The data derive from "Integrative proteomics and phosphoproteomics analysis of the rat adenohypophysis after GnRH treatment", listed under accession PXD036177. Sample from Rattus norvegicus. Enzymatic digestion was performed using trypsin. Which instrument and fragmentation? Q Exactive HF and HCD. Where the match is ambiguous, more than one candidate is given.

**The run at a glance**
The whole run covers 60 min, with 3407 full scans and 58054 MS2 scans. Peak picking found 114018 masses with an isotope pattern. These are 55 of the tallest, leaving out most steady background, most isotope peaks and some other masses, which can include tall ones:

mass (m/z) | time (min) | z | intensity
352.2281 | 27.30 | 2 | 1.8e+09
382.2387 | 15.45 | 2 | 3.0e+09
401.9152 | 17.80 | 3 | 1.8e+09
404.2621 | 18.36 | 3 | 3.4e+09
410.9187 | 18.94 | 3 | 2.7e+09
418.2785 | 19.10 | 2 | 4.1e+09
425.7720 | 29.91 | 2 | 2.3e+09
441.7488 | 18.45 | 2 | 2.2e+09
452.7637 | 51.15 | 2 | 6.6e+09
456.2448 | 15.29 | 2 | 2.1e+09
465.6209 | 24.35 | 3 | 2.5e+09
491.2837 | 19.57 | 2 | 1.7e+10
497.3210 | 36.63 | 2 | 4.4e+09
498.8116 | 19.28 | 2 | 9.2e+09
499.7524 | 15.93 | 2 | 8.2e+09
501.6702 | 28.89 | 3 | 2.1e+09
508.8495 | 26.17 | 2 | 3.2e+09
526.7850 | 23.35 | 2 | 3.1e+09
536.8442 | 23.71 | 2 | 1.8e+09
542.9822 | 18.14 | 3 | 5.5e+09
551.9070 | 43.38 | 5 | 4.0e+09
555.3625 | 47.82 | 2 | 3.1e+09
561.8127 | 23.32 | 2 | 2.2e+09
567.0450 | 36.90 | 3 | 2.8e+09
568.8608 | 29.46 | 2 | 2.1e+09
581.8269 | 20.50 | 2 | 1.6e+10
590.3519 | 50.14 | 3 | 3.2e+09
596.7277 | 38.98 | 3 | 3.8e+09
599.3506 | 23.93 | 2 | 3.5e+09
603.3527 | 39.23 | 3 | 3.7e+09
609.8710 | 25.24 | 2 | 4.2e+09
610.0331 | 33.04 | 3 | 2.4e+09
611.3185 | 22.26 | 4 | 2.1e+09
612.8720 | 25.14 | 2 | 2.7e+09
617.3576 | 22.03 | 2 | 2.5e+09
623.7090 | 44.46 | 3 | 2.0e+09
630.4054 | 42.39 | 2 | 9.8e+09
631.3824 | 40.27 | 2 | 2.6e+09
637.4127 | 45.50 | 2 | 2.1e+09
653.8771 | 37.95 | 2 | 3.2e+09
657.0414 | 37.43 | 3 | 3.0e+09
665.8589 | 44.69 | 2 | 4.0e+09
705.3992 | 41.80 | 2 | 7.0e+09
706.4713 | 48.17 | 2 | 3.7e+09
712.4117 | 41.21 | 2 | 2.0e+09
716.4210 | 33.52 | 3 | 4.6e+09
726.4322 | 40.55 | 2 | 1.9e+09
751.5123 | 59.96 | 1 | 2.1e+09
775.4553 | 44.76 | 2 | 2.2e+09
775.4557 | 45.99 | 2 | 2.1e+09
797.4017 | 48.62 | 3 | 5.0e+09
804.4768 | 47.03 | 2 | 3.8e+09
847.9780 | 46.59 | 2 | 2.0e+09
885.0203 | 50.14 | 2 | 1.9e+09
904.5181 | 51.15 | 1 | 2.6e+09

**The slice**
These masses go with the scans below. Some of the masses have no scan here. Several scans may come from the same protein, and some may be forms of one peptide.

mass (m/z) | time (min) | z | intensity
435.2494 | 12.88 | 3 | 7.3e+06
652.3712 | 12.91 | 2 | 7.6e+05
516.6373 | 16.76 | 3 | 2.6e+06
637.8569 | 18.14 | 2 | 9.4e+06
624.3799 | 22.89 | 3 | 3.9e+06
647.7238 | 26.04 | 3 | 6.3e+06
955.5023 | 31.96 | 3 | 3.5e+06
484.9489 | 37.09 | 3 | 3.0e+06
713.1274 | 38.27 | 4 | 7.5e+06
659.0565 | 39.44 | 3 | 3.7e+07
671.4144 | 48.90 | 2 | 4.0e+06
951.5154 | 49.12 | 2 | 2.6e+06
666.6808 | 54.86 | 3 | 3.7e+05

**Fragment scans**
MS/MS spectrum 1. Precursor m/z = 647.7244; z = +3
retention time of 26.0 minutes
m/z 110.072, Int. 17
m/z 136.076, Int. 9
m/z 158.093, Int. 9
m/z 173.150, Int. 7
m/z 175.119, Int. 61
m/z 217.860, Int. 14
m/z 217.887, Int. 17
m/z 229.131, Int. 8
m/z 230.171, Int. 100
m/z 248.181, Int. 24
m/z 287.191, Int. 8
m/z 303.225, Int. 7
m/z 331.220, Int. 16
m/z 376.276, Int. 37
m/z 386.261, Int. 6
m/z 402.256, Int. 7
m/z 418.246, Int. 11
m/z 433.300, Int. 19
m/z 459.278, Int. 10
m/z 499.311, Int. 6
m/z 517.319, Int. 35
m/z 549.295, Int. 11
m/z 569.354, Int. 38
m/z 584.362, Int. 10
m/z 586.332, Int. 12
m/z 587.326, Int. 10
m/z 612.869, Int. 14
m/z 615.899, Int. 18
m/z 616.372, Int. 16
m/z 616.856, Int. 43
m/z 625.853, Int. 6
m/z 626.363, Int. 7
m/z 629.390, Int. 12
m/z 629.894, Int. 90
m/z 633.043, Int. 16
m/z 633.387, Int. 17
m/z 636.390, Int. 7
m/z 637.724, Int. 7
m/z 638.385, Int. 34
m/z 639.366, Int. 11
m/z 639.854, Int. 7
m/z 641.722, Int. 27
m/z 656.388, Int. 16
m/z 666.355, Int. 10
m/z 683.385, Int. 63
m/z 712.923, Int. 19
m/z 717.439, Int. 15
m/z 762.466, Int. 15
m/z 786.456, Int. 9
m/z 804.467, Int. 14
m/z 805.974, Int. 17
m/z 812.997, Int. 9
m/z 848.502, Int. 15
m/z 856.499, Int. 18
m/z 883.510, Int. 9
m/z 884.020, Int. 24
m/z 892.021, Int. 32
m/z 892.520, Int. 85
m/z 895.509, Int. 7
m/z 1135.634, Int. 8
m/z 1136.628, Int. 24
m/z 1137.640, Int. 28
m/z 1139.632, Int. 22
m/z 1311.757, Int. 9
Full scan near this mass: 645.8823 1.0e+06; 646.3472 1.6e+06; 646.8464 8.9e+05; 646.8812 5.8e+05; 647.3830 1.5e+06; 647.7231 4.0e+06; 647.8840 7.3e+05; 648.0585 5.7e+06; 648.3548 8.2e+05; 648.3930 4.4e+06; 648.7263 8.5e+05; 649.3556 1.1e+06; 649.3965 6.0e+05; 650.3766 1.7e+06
Interpretation: [+229.1629]-TSVISSPK[+229.1629]PPATAAR (prob. 0.99)
From: MORC family CW-type zinc finger 2 (Morc2, A0A0G2JWF7)
Peak assignments: 158.093 (y1-NH3) | 175.119 (y1) | 229.131 (y2-NH3) | 230.171 (whole tag) | 303.225 (a1) | 331.220 (b1) | 418.246 (b2) | 499.311 (b3-H2O) | 517.319 (b3) | 569.354 (y9++) | 586.332 (y6) | 612.869 (y10++) | 629.894 (b8++) | 641.722 (parent-H2O+++) | 656.388 (y11++) | 666.355 (y7-NH3) | 683.385 (y7) | 712.923 (y12++) | 717.439 (b5) | 762.466 (b11++) | 786.456 (b6-H2O) | 804.467 (b6) | 805.974 (y14++) | 812.997 (b12++) | 848.502 (b13++) | 883.510 (b7-H2O) | 884.020 (b14++) | 1311.757 (y11)

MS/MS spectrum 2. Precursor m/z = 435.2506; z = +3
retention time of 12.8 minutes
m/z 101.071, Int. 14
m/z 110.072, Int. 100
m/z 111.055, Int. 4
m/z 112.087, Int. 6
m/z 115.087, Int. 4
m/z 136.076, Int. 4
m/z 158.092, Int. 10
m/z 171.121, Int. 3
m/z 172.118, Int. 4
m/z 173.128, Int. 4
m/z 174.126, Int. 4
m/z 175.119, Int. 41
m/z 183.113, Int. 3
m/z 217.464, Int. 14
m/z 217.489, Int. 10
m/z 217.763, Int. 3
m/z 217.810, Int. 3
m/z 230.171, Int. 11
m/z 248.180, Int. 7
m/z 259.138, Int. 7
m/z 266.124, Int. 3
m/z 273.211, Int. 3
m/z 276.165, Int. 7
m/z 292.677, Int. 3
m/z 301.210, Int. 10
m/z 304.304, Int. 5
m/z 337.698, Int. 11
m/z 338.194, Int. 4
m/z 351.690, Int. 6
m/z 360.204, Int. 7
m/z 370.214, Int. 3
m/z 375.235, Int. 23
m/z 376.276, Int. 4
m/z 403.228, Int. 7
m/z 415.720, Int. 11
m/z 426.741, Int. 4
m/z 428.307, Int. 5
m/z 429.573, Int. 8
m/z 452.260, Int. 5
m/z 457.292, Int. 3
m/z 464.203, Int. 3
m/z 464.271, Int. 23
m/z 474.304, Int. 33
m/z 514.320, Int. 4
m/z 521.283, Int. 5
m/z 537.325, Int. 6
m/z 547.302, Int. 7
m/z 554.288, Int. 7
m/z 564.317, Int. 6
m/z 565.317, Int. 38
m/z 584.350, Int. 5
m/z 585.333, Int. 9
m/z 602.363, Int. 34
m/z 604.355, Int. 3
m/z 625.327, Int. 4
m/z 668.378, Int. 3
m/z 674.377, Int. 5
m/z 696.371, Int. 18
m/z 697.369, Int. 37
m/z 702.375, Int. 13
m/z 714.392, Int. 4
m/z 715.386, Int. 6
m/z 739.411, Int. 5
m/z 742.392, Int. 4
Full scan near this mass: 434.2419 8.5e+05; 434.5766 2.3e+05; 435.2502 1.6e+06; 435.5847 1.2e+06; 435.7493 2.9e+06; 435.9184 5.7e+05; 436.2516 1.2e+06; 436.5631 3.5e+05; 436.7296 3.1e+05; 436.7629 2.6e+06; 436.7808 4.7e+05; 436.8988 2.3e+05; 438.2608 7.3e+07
Interpretation: [+229.1629]-AYTHQVVTR (prob. 0.99)
From: Cyclin-dependent kinase 7 (Cdk7, P51952)
Peak assignments: 101.071 (immonium Q) | 110.072 (immonium H) | 112.087 (immonium R-NH3) | 136.076 (immonium Y) | 158.092 (y1-NH3) | 175.119 (y1) | 230.171 (whole tag) | 259.138 (y2-NH3) | 266.124 (internal-HQ) | 273.211 (a1) | 276.165 (y2) | 292.677 (y5-H2O++) | 301.210 (b1) | 351.690 (b4++) | 370.214 (y6++) | 375.235 (y3) | 415.720 (b5++) | 429.573 (parent-NH3+++) | 464.271 (b2) | 474.304 (y4) | 537.325 (a3) | 547.302 (b3-H2O) | 565.317 (b3) | 584.350 (y5-H2O) | 585.333 (y5-NH3) | 602.363 (y5) | 674.377 (a4) | 702.375 (b4) | 739.411 (y6)

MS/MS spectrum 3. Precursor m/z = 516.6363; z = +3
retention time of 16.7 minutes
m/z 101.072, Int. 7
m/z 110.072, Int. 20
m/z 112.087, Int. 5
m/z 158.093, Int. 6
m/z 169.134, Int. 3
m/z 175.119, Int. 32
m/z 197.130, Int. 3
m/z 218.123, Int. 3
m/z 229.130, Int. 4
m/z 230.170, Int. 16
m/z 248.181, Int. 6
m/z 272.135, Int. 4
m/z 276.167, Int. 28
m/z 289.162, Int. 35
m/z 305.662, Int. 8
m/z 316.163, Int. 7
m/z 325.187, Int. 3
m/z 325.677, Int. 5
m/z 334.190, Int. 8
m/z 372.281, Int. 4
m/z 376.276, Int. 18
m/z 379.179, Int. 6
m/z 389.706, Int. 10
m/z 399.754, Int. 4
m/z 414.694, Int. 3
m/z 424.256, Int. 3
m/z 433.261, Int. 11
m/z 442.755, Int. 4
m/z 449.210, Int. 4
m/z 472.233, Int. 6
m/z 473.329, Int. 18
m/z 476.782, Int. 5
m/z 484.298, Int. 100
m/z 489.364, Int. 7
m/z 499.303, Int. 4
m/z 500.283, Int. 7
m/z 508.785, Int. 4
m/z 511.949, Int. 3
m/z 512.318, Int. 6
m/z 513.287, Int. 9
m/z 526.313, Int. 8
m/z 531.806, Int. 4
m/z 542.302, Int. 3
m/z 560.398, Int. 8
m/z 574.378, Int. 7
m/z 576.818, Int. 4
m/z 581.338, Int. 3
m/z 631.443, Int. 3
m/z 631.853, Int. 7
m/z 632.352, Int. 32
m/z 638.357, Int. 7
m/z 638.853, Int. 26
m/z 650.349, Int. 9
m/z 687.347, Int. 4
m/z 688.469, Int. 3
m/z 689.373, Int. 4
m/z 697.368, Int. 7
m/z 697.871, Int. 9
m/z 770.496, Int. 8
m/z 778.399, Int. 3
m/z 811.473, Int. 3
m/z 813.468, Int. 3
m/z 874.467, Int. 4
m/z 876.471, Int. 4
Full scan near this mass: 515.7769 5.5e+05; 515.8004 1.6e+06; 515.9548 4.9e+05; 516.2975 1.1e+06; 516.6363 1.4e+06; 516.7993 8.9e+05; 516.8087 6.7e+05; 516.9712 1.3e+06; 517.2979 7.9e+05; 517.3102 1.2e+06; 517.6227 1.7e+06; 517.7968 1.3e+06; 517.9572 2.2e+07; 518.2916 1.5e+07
Interpretation: [+229.1629]-APDHQPVTPK[+229.1629] (prob. 0.99)
From: Zinc finger CCCH-type antiviral protein 1 (Zc3hav1, F7F0B1)
Peak assignments: 101.072 (immonium Q) | 110.072 (immonium H) | 230.170 (whole tag) | 325.677 (b4++) | 376.276 (y1) | 389.706 (b5++) | 473.329 (y2) | 513.287 (b3) | 574.378 (y3) | 650.349 (b4) | 770.496 (y5) | 778.399 (b5)

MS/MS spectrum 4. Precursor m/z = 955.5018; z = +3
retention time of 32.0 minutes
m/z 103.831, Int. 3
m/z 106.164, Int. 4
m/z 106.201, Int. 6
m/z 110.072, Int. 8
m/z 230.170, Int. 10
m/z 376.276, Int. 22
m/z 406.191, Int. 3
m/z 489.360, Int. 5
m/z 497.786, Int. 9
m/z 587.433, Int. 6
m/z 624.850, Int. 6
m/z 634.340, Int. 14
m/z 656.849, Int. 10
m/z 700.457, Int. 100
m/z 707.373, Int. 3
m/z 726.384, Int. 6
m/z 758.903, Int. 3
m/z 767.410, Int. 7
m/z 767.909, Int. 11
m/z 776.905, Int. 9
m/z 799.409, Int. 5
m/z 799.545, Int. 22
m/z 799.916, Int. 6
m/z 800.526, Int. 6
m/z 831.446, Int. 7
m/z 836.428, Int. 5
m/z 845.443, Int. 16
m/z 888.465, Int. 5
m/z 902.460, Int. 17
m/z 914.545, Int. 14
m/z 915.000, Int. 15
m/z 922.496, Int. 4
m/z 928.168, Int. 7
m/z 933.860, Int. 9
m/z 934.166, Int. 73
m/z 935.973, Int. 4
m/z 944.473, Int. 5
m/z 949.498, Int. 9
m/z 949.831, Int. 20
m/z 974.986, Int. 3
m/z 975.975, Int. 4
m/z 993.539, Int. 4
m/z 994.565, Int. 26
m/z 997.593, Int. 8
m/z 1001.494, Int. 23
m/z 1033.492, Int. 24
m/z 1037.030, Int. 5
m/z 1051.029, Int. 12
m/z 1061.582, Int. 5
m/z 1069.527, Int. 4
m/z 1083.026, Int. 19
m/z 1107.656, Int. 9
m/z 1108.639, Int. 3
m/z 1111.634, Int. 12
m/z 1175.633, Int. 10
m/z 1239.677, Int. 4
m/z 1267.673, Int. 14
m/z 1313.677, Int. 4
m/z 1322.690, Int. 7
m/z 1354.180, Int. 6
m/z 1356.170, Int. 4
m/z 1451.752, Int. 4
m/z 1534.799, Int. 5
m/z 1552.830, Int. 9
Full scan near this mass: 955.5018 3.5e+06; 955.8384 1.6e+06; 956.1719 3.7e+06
Interpretation: [+229.1629]-K[+229.1629]YEDIC[+57.0215]PSTHNM[+15.9949]DVPNIK[+229.1629] (prob. 0.99)
From: Eukaryotic translation initiation factor 5A-1 (Eif5a, Q3T1J1)
Peak assignments: 110.072 (immonium H) | 230.170 (whole tag) | 376.276 (y1) | 489.360 (y2) | 497.786 (b4++) | 587.433 (b1) | 624.850 (y9-CH4SO++) | 634.340 (b6++) | 656.849 (y9++) | 700.457 (y4) | 707.373 (y10++) | 726.384 (b8++) | 767.909 (b9-H2O++) | 776.905 (b9++) | 799.409 (y12++) | 799.916 (y12++ 13C) | 836.428 (b10-H2O++) | 845.443 (b10++) | 902.460 (b11++) | 914.545 (y6) | 934.166 (parent-CH4SO+++) | 935.973 (y14++) | 949.498 (parent-H2O+++) | 949.831 (parent-NH3+++) | 975.975 (b12++) | 994.565 (b4) | 997.593 (y7-CH4SO) | 1033.492 (b13++) | 1061.582 (y7) | 1083.026 (b14++) | 1107.656 (b5) | 1111.634 (y8-CH4SO) | 1175.633 (y8) | 1239.677 (a6) | 1267.673 (b6) | 1451.752 (b8) | 1534.799 (b9-H2O) | 1552.830 (b9)

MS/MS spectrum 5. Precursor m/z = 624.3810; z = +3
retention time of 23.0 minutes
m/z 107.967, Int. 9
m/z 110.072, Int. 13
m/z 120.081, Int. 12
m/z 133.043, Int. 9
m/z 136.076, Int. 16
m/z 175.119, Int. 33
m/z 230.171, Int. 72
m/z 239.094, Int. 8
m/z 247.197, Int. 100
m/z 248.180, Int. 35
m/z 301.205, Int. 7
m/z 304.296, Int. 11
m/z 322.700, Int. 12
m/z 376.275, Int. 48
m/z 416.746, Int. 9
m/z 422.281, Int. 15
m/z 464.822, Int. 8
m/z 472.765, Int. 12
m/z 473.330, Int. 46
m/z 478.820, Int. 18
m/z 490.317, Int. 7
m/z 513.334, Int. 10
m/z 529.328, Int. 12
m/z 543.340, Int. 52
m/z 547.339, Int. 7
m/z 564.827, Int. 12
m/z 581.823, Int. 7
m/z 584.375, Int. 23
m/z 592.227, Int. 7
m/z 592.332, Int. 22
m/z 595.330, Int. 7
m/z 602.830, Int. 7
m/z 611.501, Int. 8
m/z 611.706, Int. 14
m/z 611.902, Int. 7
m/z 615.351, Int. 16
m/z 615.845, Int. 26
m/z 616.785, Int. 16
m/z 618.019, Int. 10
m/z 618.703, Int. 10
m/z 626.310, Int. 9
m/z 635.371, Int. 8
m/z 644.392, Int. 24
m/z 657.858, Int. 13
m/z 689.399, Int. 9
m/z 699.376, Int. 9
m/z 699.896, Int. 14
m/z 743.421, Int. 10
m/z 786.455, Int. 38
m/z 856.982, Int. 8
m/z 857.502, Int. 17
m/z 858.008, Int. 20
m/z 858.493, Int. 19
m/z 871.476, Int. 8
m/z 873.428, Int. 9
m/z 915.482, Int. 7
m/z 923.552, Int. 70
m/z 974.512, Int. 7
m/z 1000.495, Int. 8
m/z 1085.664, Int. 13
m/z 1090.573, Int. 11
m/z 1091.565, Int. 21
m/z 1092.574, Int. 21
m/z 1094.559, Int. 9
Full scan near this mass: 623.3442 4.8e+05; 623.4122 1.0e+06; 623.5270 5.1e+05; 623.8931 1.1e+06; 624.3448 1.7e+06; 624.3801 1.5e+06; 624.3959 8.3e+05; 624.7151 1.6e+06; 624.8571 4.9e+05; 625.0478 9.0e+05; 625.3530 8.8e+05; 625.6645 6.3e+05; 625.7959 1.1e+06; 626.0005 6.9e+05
Interpretation: [+229.1629]-K[+229.1629]GQALEPSEPK[+229.1629] (prob. 0.99)
From: Nuclear receptor subfamily 4 group A member 3 (Nr4a3, P51179)
Peak assignments: 230.171 (whole tag) | 376.275 (y1) | 422.281 (b4++) | 473.330 (y2) | 478.820 (b5++) | 543.340 (b6++) | 618.703 (parent-NH3+++) | 635.371 (b8++) | 689.399 (y4) | 699.896 (b9++) | 786.455 (y5) | 915.482 (y6) | 1085.664 (b6)

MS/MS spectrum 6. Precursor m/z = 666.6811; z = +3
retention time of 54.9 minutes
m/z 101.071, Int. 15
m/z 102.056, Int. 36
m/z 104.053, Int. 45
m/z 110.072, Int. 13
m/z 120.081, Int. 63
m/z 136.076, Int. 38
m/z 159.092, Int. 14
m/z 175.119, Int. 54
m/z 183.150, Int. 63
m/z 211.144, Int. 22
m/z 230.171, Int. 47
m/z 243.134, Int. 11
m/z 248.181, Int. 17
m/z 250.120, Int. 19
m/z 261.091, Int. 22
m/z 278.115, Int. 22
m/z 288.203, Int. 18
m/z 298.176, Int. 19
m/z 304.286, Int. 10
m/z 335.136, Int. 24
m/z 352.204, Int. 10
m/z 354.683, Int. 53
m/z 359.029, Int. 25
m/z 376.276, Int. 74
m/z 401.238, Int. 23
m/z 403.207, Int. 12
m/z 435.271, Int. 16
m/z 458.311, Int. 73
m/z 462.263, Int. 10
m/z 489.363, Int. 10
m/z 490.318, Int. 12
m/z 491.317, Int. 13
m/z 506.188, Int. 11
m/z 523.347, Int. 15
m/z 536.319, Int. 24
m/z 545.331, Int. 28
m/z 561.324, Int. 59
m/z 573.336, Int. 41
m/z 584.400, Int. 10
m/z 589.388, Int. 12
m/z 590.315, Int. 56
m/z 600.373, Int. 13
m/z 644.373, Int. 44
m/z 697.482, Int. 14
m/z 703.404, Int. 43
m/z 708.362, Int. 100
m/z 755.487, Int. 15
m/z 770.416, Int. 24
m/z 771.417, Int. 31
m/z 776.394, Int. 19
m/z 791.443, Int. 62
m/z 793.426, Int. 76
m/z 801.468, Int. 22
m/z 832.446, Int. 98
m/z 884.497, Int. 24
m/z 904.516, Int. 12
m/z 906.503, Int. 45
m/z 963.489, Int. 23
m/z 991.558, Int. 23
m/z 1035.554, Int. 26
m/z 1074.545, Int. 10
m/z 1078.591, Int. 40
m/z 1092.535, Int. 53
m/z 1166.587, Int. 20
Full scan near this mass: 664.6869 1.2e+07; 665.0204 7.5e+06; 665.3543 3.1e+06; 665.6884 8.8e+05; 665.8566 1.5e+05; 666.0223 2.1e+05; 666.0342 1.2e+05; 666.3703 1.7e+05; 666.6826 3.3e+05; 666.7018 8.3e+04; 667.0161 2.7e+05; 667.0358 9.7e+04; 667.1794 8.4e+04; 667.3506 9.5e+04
Interpretation: [+229.1629]-MTQLEMEIQETFLR (prob. 0.99)
From: DENN domain containing 4C (Dennd4c, A0ABK0L1E9)
Peak assignments: 101.071 (immonium Q) | 102.056 (immonium E) | 104.053 (immonium M) | 120.081 (immonium F) | 175.119 (y1) | 230.171 (whole tag) | 288.203 (y2) | 435.271 (y3) | 462.263 (b2) | 536.319 (y4) | 590.315 (b3) | 703.404 (b4) | 776.394 (y6-NH3) | 793.426 (y6) | 832.446 (b5) | 906.503 (y7) | 963.489 (b6) | 1035.554 (y8) | 1092.535 (b7) | 1166.587 (y9)

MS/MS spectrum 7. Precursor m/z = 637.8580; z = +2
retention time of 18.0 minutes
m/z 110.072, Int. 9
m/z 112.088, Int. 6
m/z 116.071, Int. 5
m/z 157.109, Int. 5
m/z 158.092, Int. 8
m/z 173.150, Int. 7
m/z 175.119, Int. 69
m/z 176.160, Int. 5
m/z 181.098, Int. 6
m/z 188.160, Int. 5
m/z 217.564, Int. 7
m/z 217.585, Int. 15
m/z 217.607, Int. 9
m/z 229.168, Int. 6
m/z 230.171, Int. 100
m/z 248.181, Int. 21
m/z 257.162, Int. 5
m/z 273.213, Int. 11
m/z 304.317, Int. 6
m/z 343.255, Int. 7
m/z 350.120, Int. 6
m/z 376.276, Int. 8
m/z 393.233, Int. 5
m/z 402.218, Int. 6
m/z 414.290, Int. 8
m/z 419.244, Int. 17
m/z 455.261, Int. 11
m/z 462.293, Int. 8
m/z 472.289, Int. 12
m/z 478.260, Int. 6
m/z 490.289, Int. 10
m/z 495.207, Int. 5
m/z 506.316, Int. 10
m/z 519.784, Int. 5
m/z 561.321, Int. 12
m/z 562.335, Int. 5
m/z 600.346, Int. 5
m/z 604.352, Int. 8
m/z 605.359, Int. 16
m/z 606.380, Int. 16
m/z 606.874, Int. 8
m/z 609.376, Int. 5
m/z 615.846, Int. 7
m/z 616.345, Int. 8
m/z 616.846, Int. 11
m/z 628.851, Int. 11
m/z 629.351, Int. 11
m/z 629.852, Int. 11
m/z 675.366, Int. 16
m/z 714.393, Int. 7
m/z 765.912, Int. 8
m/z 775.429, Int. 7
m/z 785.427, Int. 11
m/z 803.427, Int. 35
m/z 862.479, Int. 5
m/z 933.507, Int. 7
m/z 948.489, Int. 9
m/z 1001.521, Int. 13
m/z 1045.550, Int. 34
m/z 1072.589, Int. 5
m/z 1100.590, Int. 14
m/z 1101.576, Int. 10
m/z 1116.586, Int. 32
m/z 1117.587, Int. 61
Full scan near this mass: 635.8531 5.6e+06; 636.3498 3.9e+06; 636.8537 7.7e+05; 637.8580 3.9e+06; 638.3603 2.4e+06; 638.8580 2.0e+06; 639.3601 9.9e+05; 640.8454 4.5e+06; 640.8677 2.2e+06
Interpretation: [+229.1629]-PYANQPTVR (prob. 0.99)
From: DNA-directed RNA polymerase II subunit RPB3 (Polr2c, A0A8I6G683)
Peak assignments: 112.088 (immonium R-NH3) | 157.109 (y1-H2O) | 158.092 (y1-NH3) | 175.119 (y1) | 230.171 (whole tag) | 257.162 (y2-NH3) | 455.261 (y4-NH3) | 462.293 (a2) | 472.289 (y4) | 490.289 (b2) | 561.321 (b3) | 600.346 (y5) | 628.851 (parent-H2O++) | 629.351 (parent-NH3++) | 629.852 (parent-NH3++ 13C) | 675.366 (b4) | 714.393 (y6) | 775.429 (a5) | 785.427 (y7) | 803.427 (b5) | 948.489 (y8) | 1001.521 (b7) | 1100.590 (b8)

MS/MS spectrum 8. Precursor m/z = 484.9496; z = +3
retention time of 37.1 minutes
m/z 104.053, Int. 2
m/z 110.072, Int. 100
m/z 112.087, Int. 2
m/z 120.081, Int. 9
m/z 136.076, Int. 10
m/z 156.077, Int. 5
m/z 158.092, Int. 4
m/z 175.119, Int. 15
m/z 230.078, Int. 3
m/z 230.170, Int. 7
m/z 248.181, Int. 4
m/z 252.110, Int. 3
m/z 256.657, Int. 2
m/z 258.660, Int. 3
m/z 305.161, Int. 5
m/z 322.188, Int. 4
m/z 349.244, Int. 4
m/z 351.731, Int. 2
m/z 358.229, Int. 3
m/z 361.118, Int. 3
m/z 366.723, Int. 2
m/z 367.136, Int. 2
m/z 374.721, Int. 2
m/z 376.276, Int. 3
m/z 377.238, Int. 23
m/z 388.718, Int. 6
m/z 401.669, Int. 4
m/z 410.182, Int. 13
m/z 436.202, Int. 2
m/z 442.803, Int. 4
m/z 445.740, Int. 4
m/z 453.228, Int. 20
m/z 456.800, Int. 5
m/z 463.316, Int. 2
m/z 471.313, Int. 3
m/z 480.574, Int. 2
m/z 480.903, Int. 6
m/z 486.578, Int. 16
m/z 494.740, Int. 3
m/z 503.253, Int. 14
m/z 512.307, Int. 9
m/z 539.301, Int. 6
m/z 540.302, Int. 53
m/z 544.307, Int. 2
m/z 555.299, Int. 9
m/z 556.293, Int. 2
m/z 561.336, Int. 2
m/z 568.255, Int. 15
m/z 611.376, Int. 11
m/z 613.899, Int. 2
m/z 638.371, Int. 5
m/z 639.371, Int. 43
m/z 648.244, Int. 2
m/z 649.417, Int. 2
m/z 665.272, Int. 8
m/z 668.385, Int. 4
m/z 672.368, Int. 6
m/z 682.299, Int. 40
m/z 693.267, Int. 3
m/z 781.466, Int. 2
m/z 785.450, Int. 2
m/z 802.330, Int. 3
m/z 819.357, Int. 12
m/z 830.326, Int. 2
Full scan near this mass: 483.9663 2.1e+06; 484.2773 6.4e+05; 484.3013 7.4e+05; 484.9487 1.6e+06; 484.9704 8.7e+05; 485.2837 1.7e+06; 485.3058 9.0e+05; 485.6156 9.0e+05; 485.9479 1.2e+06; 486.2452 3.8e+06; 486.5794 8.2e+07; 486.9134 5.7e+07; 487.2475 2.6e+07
Interpretation: [+229.1629]-QWQLLGSVHR (prob. 0.99)
From: Pre-B-cell leukemia transcription factor-interacting protein 1 (Pbxip1, A2VD12)
Peak assignments: 110.072 (immonium H) | 112.087 (immonium R-NH3) | 158.092 (y1-NH3) | 175.119 (y1) | 230.170 (whole tag) | 358.229 (b1) | 539.301 (y9-H2O++) | 544.307 (b2) | 555.299 (y5) | 668.385 (y6) | 672.368 (b3) | 781.466 (y7) | 785.450 (b4)

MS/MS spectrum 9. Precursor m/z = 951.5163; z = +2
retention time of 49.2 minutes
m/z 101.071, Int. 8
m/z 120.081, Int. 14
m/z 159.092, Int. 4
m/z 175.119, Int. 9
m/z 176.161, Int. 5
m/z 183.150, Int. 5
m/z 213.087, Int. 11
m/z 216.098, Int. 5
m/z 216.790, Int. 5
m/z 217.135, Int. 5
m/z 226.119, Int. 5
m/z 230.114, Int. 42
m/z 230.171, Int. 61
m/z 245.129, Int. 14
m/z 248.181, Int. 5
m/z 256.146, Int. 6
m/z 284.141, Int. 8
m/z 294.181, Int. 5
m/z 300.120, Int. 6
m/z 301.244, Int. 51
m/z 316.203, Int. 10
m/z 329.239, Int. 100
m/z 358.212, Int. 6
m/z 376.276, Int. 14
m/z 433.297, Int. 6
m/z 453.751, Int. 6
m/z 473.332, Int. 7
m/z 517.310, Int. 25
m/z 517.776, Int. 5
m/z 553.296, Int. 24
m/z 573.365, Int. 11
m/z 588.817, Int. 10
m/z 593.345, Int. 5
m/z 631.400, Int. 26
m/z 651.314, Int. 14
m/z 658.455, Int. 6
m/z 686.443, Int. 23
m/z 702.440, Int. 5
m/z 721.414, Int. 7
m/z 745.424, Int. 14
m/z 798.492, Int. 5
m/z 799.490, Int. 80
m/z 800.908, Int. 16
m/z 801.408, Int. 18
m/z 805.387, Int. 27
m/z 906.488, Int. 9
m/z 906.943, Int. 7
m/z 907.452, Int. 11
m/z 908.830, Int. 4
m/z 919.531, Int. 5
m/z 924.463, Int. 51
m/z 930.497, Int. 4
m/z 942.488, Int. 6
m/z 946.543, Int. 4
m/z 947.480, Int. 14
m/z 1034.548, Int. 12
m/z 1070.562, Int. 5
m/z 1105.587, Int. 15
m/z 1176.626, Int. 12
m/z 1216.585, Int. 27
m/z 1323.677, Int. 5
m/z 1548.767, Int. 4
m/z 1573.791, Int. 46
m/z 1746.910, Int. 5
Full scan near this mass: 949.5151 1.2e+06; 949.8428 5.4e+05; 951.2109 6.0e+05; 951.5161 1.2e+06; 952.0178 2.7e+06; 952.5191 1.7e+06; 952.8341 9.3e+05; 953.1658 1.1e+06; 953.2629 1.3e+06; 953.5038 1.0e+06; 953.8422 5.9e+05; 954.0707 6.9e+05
Interpretation: [+229.1629]-VPFLPGDSDLDQLTR (prob. 0.99)
From: Cyclin-dependent kinase 7 (Cdk7, P51952)
Peak assignments: 101.071 (immonium Q) | 120.081 (immonium F) | 175.119 (y1) | 230.171 (whole tag) | 301.244 (a1) | 329.239 (b1) | 358.212 (internal-PFL) | 517.310 (y4) | 573.365 (b3) | 658.455 (a4) | 686.443 (b4) | 745.424 (y6) | 947.480 (y8) | 1216.585 (y11) | 1573.791 (y14)

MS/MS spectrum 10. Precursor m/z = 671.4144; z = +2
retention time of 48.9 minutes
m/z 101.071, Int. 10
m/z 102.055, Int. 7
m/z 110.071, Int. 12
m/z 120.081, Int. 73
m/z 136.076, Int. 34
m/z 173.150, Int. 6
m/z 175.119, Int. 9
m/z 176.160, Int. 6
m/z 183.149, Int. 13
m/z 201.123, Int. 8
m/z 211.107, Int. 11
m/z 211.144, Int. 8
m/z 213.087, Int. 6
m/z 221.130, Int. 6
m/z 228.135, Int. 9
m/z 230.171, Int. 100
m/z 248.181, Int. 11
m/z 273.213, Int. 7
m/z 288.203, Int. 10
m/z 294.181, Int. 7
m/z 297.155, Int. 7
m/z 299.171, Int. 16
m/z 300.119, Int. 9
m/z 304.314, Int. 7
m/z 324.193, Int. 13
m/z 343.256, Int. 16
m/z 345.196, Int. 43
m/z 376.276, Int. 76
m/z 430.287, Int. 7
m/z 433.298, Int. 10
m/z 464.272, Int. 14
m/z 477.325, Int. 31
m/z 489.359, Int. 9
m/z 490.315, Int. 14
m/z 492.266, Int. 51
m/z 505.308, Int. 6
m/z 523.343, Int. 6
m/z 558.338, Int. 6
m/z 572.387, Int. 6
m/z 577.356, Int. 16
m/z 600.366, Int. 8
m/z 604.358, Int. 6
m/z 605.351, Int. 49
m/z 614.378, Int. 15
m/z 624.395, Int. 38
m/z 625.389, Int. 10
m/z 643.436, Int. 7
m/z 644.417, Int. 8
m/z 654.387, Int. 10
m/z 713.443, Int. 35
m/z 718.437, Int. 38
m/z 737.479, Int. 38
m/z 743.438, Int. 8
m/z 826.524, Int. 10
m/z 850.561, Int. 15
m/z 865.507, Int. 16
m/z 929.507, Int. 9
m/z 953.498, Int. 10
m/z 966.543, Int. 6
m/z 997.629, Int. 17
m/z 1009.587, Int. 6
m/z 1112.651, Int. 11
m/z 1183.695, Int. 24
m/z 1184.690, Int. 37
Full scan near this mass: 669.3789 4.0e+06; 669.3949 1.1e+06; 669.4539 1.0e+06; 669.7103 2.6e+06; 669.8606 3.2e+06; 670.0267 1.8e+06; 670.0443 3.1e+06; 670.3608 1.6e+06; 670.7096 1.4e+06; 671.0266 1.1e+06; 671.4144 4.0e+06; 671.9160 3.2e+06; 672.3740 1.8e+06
Interpretation: [+229.1629]-DFILFTK[+229.1629] (prob. 0.99)
From: MORC family CW-type zinc finger 2 (Morc2, A0A0G2JWF7)
Peak assignments: 120.081 (immonium F) | 230.171 (whole tag) | 345.196 (b1) | 376.276 (y1) | 464.272 (a2) | 477.325 (y2) | 490.315 (y6-H2O++) | 492.266 (b2) | 577.356 (a3) | 605.351 (b3) | 624.395 (y3) | 718.437 (b4) | 737.479 (y4) | 850.561 (y5) | 865.507 (b5) | 966.543 (b6) | 997.629 (y6)

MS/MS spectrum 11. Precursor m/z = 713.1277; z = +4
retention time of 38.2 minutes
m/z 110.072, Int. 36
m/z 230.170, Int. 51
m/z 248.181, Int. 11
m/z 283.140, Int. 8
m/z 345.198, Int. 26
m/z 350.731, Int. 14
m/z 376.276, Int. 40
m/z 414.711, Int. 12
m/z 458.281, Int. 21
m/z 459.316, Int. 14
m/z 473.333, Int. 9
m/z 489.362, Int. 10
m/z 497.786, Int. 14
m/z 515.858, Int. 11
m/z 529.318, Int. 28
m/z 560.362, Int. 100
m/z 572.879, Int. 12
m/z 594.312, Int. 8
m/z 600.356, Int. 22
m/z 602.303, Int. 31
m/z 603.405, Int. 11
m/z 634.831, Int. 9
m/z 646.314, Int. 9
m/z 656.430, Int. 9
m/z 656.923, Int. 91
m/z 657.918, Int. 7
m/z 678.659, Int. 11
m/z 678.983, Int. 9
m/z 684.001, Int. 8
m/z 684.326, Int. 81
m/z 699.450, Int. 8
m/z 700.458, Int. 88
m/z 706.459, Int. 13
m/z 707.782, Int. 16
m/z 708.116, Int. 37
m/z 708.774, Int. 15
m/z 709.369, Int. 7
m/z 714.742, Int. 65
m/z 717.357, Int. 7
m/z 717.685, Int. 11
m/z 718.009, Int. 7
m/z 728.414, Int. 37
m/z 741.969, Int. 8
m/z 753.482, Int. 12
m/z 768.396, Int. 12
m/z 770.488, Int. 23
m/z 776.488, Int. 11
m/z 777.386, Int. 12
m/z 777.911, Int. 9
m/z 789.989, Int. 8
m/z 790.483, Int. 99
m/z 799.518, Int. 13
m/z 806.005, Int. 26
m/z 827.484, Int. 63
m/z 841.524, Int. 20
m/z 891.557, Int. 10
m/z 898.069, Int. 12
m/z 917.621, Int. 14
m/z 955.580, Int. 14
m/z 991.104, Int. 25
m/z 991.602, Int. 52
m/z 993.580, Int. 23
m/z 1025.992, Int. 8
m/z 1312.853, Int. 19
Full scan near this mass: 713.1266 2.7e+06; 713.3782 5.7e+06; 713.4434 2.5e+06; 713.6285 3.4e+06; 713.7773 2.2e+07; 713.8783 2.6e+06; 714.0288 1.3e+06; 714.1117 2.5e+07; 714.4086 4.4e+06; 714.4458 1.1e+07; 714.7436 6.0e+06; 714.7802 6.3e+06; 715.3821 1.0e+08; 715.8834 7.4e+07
Relative to scan 4, the neutral mass is about 15.00 Da lighter. The peaks in common include that scan's b4++, y1, y2 and y4. Moved by the same mass, divided by the ion's charge: that scan's b13++ to 1025.992.
Interpretation: [+229.1629]-K[+229.1629]YEDIC[+57.0215]PSTHN[+0.9840]MDVPNIK[+229.1629] (prob. 0.60)
From: Eukaryotic translation initiation factor 5A-1 (Eif5a, Q3T1J1), if the peptide is right
Peak assignments: 110.072 (immonium H) | 230.170 (whole tag) | 350.731 (y4++) | 376.276 (y1) | 489.362 (y2) | 497.786 (b4++) | 602.303 (b11+++) | 603.405 (y3) | 684.326 (b13+++) | 700.458 (y4) | 717.357 (b14+++) | 717.685 (b14+++ 13C) | 768.396 (b9-NH3++) | 799.518 (y5) | 1025.992 (b13++)

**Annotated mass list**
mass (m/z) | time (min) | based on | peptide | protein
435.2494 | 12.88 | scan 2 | [+229.1629]-AYTHQVVTR | Cdk7
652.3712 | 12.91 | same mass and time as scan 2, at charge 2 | [+229.1629]-AYTHQVVTR | Cdk7
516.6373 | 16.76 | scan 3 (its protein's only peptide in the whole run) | [+229.1629]-APDHQPVTPK[+229.1629] | Zc3hav1 (rests on one peptide)
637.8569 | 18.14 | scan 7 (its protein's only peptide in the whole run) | [+229.1629]-PYANQPTVR | Polr2c (rests on one peptide)
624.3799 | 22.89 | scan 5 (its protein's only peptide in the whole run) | [+229.1629]-K[+229.1629]GQALEPSEPK[+229.1629] | Nr4a3 (rests on one peptide)
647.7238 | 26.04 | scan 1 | [+229.1629]-TSVISSPK[+229.1629]PPATAAR | Morc2
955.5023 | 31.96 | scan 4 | [+229.1629]-K[+229.1629]YEDIC[+57.0215]PSTHNM[+15.9949]DVPNIK[+229.1629] | Eif5a
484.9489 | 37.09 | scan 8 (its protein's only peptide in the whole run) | [+229.1629]-QWQLLGSVHR | Pbxip1 (rests on one peptide)
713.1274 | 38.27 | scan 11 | [+229.1629]-K[+229.1629]YEDIC[+57.0215]PSTHN[+0.9840]MDVPNIK[+229.1629] (uncertain) | Eif5a, if the peptide is right
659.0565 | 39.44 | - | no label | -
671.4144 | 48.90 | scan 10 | [+229.1629]-DFILFTK[+229.1629] | Morc2
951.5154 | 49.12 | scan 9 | [+229.1629]-VPFLPGDSDLDQLTR | Cdk7
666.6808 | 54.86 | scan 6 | [+229.1629]-MTQLEMEIQETFLR | Dennd4c

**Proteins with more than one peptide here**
- Scans 1 and 10: 2 peptides of MORC family CW-type zinc finger 2 (Morc2, A0A0G2JWF7). These scans cover residues 114-120 and 644-658 of its 1031 residues.
- Scans 2 and 9: 2 peptides of Cyclin-dependent kinase 7 (Cdk7, P51952). These scans cover residues 160-168 and 202-216 of its 329 residues.